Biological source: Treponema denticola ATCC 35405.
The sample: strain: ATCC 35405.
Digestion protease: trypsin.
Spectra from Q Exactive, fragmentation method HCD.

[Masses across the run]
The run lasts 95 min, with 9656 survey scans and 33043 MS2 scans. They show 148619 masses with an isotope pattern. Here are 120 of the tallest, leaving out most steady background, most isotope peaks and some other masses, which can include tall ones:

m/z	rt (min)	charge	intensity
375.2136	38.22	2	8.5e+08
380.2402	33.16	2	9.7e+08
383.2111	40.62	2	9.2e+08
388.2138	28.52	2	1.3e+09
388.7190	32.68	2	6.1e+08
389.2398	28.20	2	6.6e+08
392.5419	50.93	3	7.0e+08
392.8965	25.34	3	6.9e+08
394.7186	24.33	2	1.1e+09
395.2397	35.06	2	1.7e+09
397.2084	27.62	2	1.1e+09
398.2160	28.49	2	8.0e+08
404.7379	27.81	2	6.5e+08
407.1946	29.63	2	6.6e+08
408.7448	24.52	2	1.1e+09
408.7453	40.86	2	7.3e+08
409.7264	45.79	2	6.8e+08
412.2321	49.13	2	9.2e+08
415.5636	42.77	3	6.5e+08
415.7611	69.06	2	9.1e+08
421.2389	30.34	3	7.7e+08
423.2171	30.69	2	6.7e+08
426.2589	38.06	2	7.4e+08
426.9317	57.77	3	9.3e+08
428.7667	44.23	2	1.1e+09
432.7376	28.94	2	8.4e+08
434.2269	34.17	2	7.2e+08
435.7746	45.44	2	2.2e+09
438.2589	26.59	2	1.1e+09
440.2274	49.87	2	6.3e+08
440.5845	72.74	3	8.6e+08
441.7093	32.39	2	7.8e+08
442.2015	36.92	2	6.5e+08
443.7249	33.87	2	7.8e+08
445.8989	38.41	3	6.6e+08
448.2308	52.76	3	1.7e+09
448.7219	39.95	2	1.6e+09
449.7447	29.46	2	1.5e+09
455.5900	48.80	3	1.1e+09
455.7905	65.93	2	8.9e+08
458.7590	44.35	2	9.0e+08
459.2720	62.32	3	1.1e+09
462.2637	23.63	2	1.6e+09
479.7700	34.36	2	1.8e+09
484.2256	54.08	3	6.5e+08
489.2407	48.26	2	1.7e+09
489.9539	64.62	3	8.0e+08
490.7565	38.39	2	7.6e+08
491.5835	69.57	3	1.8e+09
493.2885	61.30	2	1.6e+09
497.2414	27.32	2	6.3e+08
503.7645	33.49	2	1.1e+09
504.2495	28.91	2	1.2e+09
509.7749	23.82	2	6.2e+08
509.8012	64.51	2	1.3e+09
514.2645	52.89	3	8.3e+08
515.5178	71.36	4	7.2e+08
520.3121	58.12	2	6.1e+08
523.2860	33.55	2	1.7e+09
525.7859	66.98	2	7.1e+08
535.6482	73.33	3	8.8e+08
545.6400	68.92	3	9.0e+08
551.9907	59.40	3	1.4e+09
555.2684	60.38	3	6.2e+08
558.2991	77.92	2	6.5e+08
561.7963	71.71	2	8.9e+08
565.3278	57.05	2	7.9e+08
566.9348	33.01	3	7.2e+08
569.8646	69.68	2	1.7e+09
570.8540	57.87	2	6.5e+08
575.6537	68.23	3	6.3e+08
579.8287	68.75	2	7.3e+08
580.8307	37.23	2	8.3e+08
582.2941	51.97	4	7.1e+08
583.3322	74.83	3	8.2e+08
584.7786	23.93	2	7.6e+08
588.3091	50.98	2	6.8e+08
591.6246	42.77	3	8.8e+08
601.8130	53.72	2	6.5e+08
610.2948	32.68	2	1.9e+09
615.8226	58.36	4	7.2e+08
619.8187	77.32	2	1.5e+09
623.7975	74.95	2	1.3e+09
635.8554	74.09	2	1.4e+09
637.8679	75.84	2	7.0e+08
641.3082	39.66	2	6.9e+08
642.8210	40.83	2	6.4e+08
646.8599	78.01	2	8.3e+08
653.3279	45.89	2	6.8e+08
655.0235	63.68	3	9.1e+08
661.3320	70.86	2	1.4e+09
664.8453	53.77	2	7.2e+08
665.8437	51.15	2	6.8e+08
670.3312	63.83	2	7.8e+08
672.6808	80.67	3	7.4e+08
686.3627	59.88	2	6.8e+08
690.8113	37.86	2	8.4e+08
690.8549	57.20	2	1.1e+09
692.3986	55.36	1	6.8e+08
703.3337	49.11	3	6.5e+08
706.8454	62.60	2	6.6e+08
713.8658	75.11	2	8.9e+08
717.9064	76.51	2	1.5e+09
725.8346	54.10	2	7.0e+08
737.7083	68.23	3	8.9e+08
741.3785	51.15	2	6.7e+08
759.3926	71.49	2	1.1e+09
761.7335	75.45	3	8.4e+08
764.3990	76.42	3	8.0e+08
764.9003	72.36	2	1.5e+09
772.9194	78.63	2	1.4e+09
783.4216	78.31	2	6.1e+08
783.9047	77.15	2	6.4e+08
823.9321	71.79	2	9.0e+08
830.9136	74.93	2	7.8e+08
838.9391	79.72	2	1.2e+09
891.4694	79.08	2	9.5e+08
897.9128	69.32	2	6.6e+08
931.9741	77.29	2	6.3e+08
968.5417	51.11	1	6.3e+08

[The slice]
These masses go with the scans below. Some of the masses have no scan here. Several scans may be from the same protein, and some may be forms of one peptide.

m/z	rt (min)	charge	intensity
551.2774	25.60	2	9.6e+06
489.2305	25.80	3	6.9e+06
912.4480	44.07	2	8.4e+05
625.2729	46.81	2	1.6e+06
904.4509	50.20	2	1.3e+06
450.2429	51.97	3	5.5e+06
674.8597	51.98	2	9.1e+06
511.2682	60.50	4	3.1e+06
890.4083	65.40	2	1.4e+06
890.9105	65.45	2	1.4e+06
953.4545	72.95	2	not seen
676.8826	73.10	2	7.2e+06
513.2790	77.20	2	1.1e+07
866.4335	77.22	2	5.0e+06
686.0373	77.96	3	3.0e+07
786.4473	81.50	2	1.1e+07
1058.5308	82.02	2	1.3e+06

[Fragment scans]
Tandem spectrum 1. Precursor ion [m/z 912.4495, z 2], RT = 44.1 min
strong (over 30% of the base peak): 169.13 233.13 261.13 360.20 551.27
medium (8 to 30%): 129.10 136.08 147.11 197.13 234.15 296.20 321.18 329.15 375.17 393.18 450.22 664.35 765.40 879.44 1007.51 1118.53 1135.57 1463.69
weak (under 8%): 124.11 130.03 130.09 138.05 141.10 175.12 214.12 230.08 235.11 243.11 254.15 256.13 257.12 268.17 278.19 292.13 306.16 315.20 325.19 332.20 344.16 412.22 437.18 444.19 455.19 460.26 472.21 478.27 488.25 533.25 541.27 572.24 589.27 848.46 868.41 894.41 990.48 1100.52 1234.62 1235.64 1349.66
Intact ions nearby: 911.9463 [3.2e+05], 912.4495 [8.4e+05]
Candidates, best first:
- M(ox)IVNDVQQNTITESSK as its M+1 isotope - very strong, 99%
Ion assignments: y(1)-H2O (129.10), y(1)-NH3 (130.09), y(1) (147.11), b(2)-CH4SO (197.13), internal-VN (214.12), internal-ND (230.08), a(2) (233.13), y(2) (234.15), internal-QN (243.11), internal-QQ (257.12), b(2) (261.13), b(3)-CH4SO (296.20), y(3) (321.18), internal-VND (329.15), a(3) (332.20), internal-QNT (344.16), b(3) (360.20), y(4) (450.22), internal-QQNT (472.21), y(5)-H2O (533.25), y(5) (551.27), b(5)-NH3 (572.24), b(5) (589.27), y(6) (664.35), y(7) (765.40), y(8) (879.44), y(9)-NH3 (990.48), y(9) (1007.51), y(10)-NH3 (1118.53), y(10) (1135.57), y(11) (1234.62), y(12) (1349.66), y(13) (1463.69)

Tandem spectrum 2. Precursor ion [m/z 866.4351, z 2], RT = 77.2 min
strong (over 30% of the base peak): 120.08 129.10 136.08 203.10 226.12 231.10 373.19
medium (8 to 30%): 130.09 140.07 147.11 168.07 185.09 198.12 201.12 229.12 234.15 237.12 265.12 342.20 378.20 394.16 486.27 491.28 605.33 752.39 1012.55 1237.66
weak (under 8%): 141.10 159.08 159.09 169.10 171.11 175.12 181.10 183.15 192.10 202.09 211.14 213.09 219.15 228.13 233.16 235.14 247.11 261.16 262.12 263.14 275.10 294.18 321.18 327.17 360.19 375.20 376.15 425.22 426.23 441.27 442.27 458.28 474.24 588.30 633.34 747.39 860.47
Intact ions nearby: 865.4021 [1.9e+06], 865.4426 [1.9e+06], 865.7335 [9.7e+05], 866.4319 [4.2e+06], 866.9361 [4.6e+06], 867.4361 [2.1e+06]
Candidates, best first:
- TEYTPQFIFNLGSSK - very strong, 99%
Ion assignments: F immonium (120.08), y(1)-H2O (129.10), y(1)-NH3 (130.09), Y immonium (136.08), y(1) (147.11), internal-LG (171.11), internal-PQ-CO (198.12), a(2) (203.10), b(2)-H2O (213.09), internal-PQ (226.12), internal-NL (228.13), b(2) (231.10), internal-FI-CO (233.16), y(2) (234.15), internal-YT-CO (237.12), internal-YT-H2O (247.11), internal-FI (261.16), internal-FN (262.12), internal-YT (265.12), y(3) (321.18), internal-TPQ (327.17), y(4)-H2O (360.19), internal-PQF (373.19), internal-IFN (375.20), b(3)-H2O (376.15), y(4) (378.20), b(3) (394.16), internal-TPQF (474.24), internal-PQFI (486.27), y(5) (491.28), y(6)-NH3 (588.30), y(6) (605.33), internal-PQFIF (633.34), internal-PQFIFN (747.39), y(7) (752.39), y(9) (1012.55), y(11) (1237.66)

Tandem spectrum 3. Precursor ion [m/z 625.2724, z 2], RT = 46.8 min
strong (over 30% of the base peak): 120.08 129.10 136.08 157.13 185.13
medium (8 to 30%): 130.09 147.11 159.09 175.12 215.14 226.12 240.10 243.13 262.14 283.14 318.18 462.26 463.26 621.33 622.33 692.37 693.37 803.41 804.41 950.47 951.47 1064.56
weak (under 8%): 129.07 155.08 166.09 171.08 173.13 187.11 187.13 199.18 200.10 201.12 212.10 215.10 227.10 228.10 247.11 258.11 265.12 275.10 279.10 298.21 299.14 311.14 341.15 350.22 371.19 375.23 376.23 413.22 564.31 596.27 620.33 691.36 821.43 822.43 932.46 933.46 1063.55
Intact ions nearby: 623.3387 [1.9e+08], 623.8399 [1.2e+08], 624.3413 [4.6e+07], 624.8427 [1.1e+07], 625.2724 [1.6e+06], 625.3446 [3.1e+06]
Candidates, best first:
- FYDVEYDGNK - strong, 90%
Ion assignments: F immonium (120.08), y(1)-H2O (129.10), y(1)-NH3 (130.09), Y immonium (136.08), y(1) (147.11), a(2) (283.14), b(2) (311.14), y(3) (318.18), y(5) (596.27)

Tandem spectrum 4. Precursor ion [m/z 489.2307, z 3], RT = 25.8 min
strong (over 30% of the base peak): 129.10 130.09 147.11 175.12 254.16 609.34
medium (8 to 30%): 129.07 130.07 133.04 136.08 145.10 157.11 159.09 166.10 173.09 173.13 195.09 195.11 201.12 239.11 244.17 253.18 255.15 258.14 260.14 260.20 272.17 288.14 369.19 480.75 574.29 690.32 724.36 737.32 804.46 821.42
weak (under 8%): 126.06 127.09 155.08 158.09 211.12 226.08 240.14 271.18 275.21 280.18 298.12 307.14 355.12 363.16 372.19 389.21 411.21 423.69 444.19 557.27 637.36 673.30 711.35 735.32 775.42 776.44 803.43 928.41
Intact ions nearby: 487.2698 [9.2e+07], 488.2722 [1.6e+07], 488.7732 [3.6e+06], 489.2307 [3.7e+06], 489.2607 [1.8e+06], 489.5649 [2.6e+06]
Candidates, best first:
- HTWLGC(cam)HGQNQK - very strong, 99%
Ion assignments: y(1)-H2O (129.10), y(1)-NH3 (130.09), C(cam) immonium (133.04), y(1) (147.11), W immonium (159.09), y(3)++ (195.11), a(2) (211.12), b(2) (239.11), y(2)-NH3 (258.14), internal-GC(cam)H (355.12), y(3)-NH3 (372.19), y(3) (389.21), y(5)-NH3 (557.27), y(5) (574.29), y(6) (711.35), b(6)-H2O (737.32), y(8) (928.41)
Probably co-isolated: RPDGTYIR, 2+, precursor 489.26. Ions: y(1) (175.12), b(2) (254.16), b(3) (369.19), y(5) (609.34), b(6) (690.32), y(6) (724.36), y(7) (821.42)

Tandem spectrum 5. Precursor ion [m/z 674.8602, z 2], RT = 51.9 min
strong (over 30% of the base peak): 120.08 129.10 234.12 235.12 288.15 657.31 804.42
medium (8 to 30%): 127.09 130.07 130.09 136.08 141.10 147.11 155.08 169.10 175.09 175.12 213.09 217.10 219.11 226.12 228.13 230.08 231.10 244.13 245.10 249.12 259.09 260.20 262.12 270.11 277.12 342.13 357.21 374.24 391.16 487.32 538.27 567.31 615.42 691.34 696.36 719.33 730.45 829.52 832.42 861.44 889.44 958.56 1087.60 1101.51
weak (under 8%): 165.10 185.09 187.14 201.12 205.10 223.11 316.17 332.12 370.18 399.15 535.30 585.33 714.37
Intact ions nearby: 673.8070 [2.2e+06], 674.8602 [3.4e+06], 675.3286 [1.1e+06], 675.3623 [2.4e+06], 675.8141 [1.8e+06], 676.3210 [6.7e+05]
Candidates, best first:
- NFEEVDKINLK - very strong, 99%
Ion assignments: F immonium (120.08), y(1)-H2O (129.10), y(1)-NH3 (130.09), y(1) (147.11), a(2) (234.12), b(2)-NH3 (245.10), y(2) (260.20), b(2) (262.12), y(3)-NH3 (357.21), y(3) (374.24), b(3) (391.16), y(4) (487.32), y(9)-H2O++ (535.30), y(5) (615.42), y(6) (730.45), y(7) (829.52), y(8) (958.56), y(9) (1087.60)

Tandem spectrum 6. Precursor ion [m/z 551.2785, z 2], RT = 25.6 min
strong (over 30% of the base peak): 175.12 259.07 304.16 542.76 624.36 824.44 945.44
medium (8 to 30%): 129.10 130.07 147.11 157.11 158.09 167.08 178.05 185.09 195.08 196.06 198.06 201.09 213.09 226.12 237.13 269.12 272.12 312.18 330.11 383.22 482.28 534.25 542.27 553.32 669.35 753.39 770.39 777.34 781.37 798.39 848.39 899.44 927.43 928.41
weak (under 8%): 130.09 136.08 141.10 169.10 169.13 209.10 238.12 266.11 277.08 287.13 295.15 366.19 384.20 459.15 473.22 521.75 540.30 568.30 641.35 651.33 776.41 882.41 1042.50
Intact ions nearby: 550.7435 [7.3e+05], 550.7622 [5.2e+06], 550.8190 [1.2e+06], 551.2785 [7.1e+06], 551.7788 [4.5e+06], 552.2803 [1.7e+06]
Candidates, best first:
- RPAGWTEER - very strong, 99%
Ion assignments: internal-PA-CO (141.10), y(1)-H2O (157.11), y(1)-NH3 (158.09), internal-PA (169.10), y(1) (175.12), internal-PAG (226.12), b(2)-NH3 (237.13), y(2)-NH3 (287.13), y(2) (304.16), y(8)++ (473.22), y(4) (534.25), a(5) (540.30), p-H2O++ (542.27), p-NH3++ (542.76), b(5) (568.30), a(6) (641.35), b(6)-H2O (651.33), b(6) (669.35), a(7) (770.39), y(6) (777.34), b(7)-NH3 (781.37), b(7) (798.39), y(7) (848.39), a(8) (899.44), b(8) (927.43), y(8)-NH3 (928.41), y(8) (945.44)

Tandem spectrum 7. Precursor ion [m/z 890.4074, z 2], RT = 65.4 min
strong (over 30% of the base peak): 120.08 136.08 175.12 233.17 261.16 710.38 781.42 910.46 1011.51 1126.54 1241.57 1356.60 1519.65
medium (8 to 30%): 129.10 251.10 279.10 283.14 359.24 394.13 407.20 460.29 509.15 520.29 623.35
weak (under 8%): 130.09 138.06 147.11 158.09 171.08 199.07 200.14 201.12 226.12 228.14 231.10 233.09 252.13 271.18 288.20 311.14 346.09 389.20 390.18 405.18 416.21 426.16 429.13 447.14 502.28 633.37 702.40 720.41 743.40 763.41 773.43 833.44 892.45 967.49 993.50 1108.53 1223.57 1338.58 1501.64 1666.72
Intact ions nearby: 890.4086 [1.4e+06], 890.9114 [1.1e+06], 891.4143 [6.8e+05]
Candidates, best first:
- IFYDDDTEASYTAIR - very strong, 99%
Ion assignments: F immonium (120.08), Y immonium (136.08), y(1)-NH3 (158.09), y(1) (175.12), internal-TE (231.10), internal-SY-H2O (233.09), a(2) (233.17), internal-SY (251.10), b(2) (261.16), y(2)-NH3 (271.18), internal-YD (279.10), internal-FY-CO (283.14), y(2) (288.20), internal-FY (311.14), internal-DDD (346.09), y(3) (359.24), internal-YDD (394.13), internal-DDDT (447.14), y(4) (460.29), internal-YDDD (509.15), y(5) (623.35), y(6) (710.38), y(7)-H2O (763.41), y(7) (781.42), y(8)-H2O (892.45), y(8) (910.46), y(9)-H2O (993.50), y(9) (1011.51), y(10)-H2O (1108.53), y(10) (1126.54), y(11)-H2O (1223.57), y(11) (1241.57), y(12)-H2O (1338.58), y(12) (1356.60), y(13)-H2O (1501.64), y(13) (1519.65), y(14) (1666.72)

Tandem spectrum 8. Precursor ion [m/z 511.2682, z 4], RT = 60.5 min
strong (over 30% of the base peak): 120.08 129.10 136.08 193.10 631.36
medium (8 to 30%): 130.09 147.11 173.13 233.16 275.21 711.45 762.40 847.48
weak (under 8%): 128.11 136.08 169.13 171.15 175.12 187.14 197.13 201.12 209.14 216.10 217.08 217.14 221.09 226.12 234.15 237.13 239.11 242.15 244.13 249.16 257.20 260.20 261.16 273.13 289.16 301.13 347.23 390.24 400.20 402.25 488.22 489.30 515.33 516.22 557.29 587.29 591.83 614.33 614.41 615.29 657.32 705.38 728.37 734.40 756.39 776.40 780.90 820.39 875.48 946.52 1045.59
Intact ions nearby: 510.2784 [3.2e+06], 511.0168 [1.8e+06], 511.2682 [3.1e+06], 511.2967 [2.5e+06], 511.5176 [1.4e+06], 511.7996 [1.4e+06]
Candidates, best first:
- GYFITNYHVIQSEVDKK as its M+1 isotope - very strong, 99%
Ion assignments: F immonium (120.08), y(1)-H2O (129.10), y(1)-NH3 (130.09), Y immonium (136.08), y(1) (147.11), a(2) (193.10), internal-HV-CO (209.14), internal-TN (216.10), internal-SE (217.08), b(2) (221.09), internal-FI-CO (233.16), internal-HV (237.13), internal-IQ (242.15), internal-DK (244.13), y(2)-H2O (257.20), internal-FI (261.16), internal-YH-CO (273.13), y(2) (275.21), internal-YH (301.13), y(3) (390.24), internal-YHV (400.20), y(4) (489.30), internal-TNYH (516.22), y(10)++ (591.83), y(6) (705.38), y(13)++ (780.90), y(8) (946.52), y(9) (1045.59)

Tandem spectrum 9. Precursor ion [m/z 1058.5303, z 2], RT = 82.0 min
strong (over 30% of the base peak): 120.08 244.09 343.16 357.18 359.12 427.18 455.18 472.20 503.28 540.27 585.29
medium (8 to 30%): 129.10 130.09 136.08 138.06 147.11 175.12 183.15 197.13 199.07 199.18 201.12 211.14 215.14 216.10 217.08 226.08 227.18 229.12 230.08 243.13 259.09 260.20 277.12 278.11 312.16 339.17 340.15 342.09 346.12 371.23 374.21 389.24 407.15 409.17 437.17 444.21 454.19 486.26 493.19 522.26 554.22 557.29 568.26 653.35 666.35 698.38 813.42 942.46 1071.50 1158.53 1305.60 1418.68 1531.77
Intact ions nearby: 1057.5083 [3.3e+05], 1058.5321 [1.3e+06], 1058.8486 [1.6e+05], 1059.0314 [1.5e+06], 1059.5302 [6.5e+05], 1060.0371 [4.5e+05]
Candidates, best first:
- LDNEIILFSEEFYNELK - very strong, 99%
Ion assignments: F immonium (120.08), y(1)-H2O (129.10), y(1)-NH3 (130.09), Y immonium (136.08), y(1) (147.11), internal-SE-H2O (199.07), internal-II-CO (199.18), a(2) (201.12), internal-EI-CO (215.14), internal-NE-CO (216.10), internal-SE (217.08), internal-NE-H2O (226.08), internal-II (227.18), b(2) (229.12), internal-DN (230.08), internal-EI (243.13), internal-NE (244.09), internal-EE (259.09), y(2) (260.20), internal-EF (277.12), internal-YN (278.11), internal-NEI-H2O (339.17), b(3) (343.16), internal-SEE (346.12), internal-NEI (357.18), internal-DNE (359.12), y(3)-H2O (371.23), y(3) (389.24), internal-YNE (407.15), a(4) (444.21), b(4)-H2O (454.19), b(4)-NH3 (455.18), b(4) (472.20), y(4)-NH3 (486.26), internal-FSEE (493.19), y(4) (503.28), internal-EFYN (554.22), a(5) (557.29), b(5)-NH3 (568.26), b(5) (585.29), y(5) (666.35), b(6) (698.38), y(6) (813.42), y(7) (942.46), y(8) (1071.50), y(9) (1158.53), y(10) (1305.60), y(11) (1418.68), y(12) (1531.77)

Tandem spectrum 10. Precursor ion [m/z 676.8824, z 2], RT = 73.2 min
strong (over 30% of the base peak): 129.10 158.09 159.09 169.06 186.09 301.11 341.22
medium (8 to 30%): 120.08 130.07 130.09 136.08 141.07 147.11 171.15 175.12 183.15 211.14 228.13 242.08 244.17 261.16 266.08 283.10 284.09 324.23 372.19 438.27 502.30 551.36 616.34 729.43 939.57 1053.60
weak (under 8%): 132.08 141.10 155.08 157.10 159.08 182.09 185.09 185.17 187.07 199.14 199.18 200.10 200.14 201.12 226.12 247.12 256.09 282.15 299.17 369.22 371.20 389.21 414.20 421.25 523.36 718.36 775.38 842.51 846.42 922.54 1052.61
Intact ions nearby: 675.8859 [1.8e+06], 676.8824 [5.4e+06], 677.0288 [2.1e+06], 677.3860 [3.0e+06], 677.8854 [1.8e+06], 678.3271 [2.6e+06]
Candidates, best first:
- NADLPLLNLQNK - very strong, 99%
Ion assignments: y(1)-H2O (129.10), y(1)-NH3 (130.09), y(1) (147.11), a(2) (158.09), internal-AD-CO (159.08), b(2)-NH3 (169.06), internal-LP-CO (183.15), b(2) (186.09), internal-AD (187.07), internal-LN-CO (200.14), internal-LP (211.14), internal-LN (228.13), y(2) (261.16), b(3)-H2O (283.10), b(3)-NH3 (284.09), b(3) (301.11), internal-LPL (324.23), internal-LLN (341.22), y(3)-H2O (371.20), y(3)-NH3 (372.19), y(3) (389.21), b(4) (414.20), internal-PLLN (438.27), y(4) (502.30), internal-PLLNL (551.36), y(5) (616.34), y(6) (729.43), y(7) (842.51), y(8)-NH3 (922.54), y(8) (939.57)

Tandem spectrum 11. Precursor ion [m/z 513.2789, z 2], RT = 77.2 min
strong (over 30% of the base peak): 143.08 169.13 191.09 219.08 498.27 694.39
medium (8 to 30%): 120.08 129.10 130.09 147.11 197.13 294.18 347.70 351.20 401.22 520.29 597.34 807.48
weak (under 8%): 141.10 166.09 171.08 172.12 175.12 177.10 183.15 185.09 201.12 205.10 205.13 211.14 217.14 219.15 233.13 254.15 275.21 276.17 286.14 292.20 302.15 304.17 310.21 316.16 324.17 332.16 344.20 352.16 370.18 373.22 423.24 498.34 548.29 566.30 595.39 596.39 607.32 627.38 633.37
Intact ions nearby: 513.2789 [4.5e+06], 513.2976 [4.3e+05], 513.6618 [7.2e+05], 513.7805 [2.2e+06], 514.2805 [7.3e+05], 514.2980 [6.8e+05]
Candidates, best first:
- SMLPVFGFK - very strong, 99%
Ion assignments: F immonium (120.08), y(1)-H2O (129.10), y(1)-NH3 (130.09), y(1) (147.11), internal-PV-CO (169.13), internal-FG-CO (177.10), internal-LP-CO (183.15), a(2) (191.09), internal-PV (197.13), internal-FG (205.10), internal-LP (211.14), b(2) (219.08), y(2)-H2O (276.17), y(2) (294.18), a(3) (304.17), internal-LPV (310.21), b(3) (332.16), internal-PVF (344.20), y(6)++ (347.70), y(3) (351.20), internal-FGF (352.16), internal-PVFG (401.22), y(4) (498.27), internal-PVFGF (548.29), y(5) (597.34), y(6) (694.39), y(7) (807.48)

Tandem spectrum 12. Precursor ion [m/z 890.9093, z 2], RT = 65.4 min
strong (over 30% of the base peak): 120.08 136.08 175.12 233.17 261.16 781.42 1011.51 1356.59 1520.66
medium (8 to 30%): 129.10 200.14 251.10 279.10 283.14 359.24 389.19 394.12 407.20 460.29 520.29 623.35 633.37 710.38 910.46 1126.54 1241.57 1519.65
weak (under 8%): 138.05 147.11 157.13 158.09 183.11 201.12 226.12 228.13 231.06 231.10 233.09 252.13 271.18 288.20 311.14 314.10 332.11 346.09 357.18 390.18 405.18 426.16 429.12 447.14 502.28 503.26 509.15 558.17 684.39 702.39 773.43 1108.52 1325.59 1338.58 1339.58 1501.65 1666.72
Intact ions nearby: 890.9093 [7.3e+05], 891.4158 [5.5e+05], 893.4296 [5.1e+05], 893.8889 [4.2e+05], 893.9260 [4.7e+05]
Candidates, best first:
- IFYDDDTEASYTAIR as its M+1 isotope - very strong, 99%
Ion assignments: F immonium (120.08), Y immonium (136.08), y(1)-NH3 (158.09), y(1) (175.12), internal-DD (231.06), internal-TE (231.10), internal-SY-H2O (233.09), a(2) (233.17), internal-SY (251.10), b(2) (261.16), y(2)-NH3 (271.18), internal-YD (279.10), internal-FY-CO (283.14), y(2) (288.20), internal-FY (311.14), internal-DDT-H2O (314.10), internal-DDT (332.11), internal-DDD (346.09), y(3) (359.24), internal-YDD (394.12), internal-FYD (426.16), internal-DDDT (447.14), y(4) (460.29), internal-YDDD (509.15), y(5) (623.35), y(6) (710.38), y(7) (781.42), y(8) (910.46), y(9) (1011.51), y(10)-H2O (1108.52), y(10) (1126.54), y(11) (1241.57), y(12)-H2O (1338.58), y(12)-H2O isotope (1339.58), y(12) (1356.59), y(13)-H2O (1501.65), y(13) (1519.65), y(13) isotope (1520.66), y(14) (1666.72)

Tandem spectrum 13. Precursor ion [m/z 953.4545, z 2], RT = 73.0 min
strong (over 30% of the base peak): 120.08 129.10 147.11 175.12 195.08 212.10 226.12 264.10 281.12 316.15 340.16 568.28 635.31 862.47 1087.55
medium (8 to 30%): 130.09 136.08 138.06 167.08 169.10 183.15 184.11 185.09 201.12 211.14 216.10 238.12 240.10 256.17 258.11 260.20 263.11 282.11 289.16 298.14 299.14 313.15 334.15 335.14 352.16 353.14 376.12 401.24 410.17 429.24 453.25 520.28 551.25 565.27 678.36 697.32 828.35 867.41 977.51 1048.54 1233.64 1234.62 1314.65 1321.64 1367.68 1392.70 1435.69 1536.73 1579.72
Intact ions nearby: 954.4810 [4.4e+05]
Candidates, best first:
- NPSAGSASFPQNIDEMIK - very strong, 99%
Ion assignments: F immonium (120.08), y(1)-H2O (129.10), y(1)-NH3 (130.09), y(1) (147.11), internal-PS-H2O (167.08), a(2) (184.11), internal-PS (185.09), b(2)-NH3 (195.08), b(2) (212.10), internal-SAG (216.10), internal-PQ (226.12), y(2) (260.20), b(3)-H2O (281.12), b(3)-NH3 (282.11), b(3) (299.14), internal-PSAG (313.15), internal-PQN (340.16), b(4)-H2O (352.16), b(4)-NH3 (353.14), internal-DEM (376.12), b(5)-NH3 (410.17), y(4) (520.28), y(5) (635.31), internal-PQNIDE (697.32), y(9) (1087.55), y(10) (1234.62), y(11) (1321.64), y(12) (1392.70), y(14) (1536.73)

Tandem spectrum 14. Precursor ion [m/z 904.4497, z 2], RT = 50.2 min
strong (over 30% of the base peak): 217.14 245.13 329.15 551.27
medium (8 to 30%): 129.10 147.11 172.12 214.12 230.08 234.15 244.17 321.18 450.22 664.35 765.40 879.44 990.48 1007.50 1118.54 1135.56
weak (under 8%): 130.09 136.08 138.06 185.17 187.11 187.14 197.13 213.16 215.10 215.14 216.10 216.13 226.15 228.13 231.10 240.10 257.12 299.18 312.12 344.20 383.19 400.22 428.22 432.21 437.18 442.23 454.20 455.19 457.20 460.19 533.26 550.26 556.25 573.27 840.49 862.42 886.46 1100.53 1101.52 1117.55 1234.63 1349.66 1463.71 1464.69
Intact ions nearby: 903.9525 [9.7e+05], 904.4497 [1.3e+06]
Candidates, best first:
- MIVNDVQQNTITESSK as its M+1 isotope - very strong, 99%
Ion assignments: y(1)-H2O (129.10), y(1)-NH3 (130.09), y(1) (147.11), internal-IV-CO (185.17), internal-DV-CO (187.11), internal-TI-CO (187.14), internal-TI-H2O (197.13), internal-IV (213.16), internal-VN (214.12), internal-DV (215.10), internal-TI (215.14), internal-NT (216.10), y(2)-H2O (216.13), a(2) (217.14), internal-VQ (228.13), internal-ND (230.08), internal-TE (231.10), y(2) (234.15), b(2) (245.13), internal-QQ (257.12), y(3) (321.18), internal-VND (329.15), b(3) (344.20), y(4)-H2O (432.21), internal-IVND (442.23), y(4) (450.22), y(5)-H2O (533.26), y(5) (551.27), b(5)-NH3 (556.25), b(5) (573.27), y(6) (664.35), y(7) (765.40), y(8)-NH3 (862.42), y(8) (879.44), y(9)-NH3 (990.48), y(9) (1007.50), y(10)-H2O (1117.55), y(10)-NH3 (1118.54), y(10) (1135.56), y(11) (1234.63), y(12) (1349.66), y(13) (1463.71)

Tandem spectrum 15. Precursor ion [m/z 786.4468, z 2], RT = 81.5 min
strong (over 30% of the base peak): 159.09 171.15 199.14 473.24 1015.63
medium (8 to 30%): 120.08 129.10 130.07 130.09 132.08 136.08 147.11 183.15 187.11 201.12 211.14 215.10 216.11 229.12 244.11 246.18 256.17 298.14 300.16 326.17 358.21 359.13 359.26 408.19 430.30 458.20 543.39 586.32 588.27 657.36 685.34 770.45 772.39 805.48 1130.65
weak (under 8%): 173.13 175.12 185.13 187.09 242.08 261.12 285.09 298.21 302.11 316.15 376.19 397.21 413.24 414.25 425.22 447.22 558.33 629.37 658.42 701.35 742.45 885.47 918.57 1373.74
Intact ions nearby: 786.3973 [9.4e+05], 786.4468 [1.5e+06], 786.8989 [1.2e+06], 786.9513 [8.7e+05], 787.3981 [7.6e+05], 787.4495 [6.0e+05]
Candidates, best first:
- VVGWDPLFDLALVK - very strong, 99%
Ion assignments: F immonium (120.08), y(1)-H2O (129.10), y(1)-NH3 (130.09), y(1) (147.11), W immonium (159.09), a(2) (171.15), internal-PL-CO (183.15), internal-LA (185.13), b(2) (199.14), internal-DL-CO (201.12), internal-PL (211.14), internal-GW-CO (216.11), internal-DL (229.12), internal-GW (244.11), y(2) (246.18), b(3) (256.17), internal-LAL (298.21), internal-DLA (300.16), internal-WD (302.11), internal-DPL (326.17), internal-PLF (358.21), internal-GWD (359.13), y(3) (359.26), internal-LFD (376.19), internal-DLAL (413.24), y(4) (430.30), internal-FDLA (447.22), internal-VGWD (458.20), internal-DPLF (473.24), y(5) (543.39), internal-PLFDL (586.32), internal-PLFDLA (657.36), y(7) (805.48), y(8) (918.57), y(9) (1015.63), y(10) (1130.65), y(12) (1373.74)

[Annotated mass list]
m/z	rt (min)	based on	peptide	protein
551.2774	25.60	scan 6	RPAGWTEER	Trypsin domain/PDZ domain protein (Q73N13)
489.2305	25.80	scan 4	HTWLGC(cam)HGQNQK	Trypsin domain/PDZ domain protein (Q73N13)
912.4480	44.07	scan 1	M(ox)IVNDVQQNTITESSK as its M+1 isotope	Lipoprotein, putative (Q73L50)
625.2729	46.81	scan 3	FYDVEYDGNK	Lipoprotein, putative (Q73L50)
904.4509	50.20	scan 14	MIVNDVQQNTITESSK as its M+1 isotope	Lipoprotein, putative (Q73L50)
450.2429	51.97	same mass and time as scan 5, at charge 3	NFEEVDKINLK	Trypsin domain/PDZ domain protein (Q73N13)
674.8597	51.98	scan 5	NFEEVDKINLK	Trypsin domain/PDZ domain protein (Q73N13)
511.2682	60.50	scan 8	GYFITNYHVIQSEVDKK as its M+1 isotope	Trypsin domain/PDZ domain protein (Q73N13)
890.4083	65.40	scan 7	IFYDDDTEASYTAIR	Lipoprotein, putative (Q73L50)
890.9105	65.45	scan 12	IFYDDDTEASYTAIR as its M+1 isotope	Lipoprotein, putative (Q73L50)
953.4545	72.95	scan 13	NPSAGSASFPQNIDEMIK	Trypsin domain/PDZ domain protein (Q73N13)
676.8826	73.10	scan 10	NADLPLLNLQNK	Trypsin domain/PDZ domain protein (Q73N13)
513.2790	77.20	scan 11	SMLPVFGFK	Trypsin domain/PDZ domain protein (Q73N13)
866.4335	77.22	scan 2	TEYTPQFIFNLGSSK	Trypsin domain/PDZ domain protein (Q73N13)
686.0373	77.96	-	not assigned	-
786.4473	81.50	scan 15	VVGWDPLFDLALVK	Trypsin domain/PDZ domain protein (Q73N13)
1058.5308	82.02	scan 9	LDNEIILFSEEFYNELK	Lipoprotein, putative (Q73L50)

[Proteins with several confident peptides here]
- Scans 1, 3, 7, 9, 12 and 14: 4 peptides of Lipoprotein, putative (TDE_2015, Q73L50). These scans cover residues 26-41, 193-209, 309-318 and 352-366 of its 373 residues.
- Scans 2, 4, 5, 6, 8, 10, 11, 13 and 15: 9 peptides of Trypsin domain/PDZ domain protein (TDE_1343, Q73N13). These scans cover residues 41-51, 85-93, 105-116, 118-135, 169-185, 208-236, 336-347 and 451-459 of its 536 residues.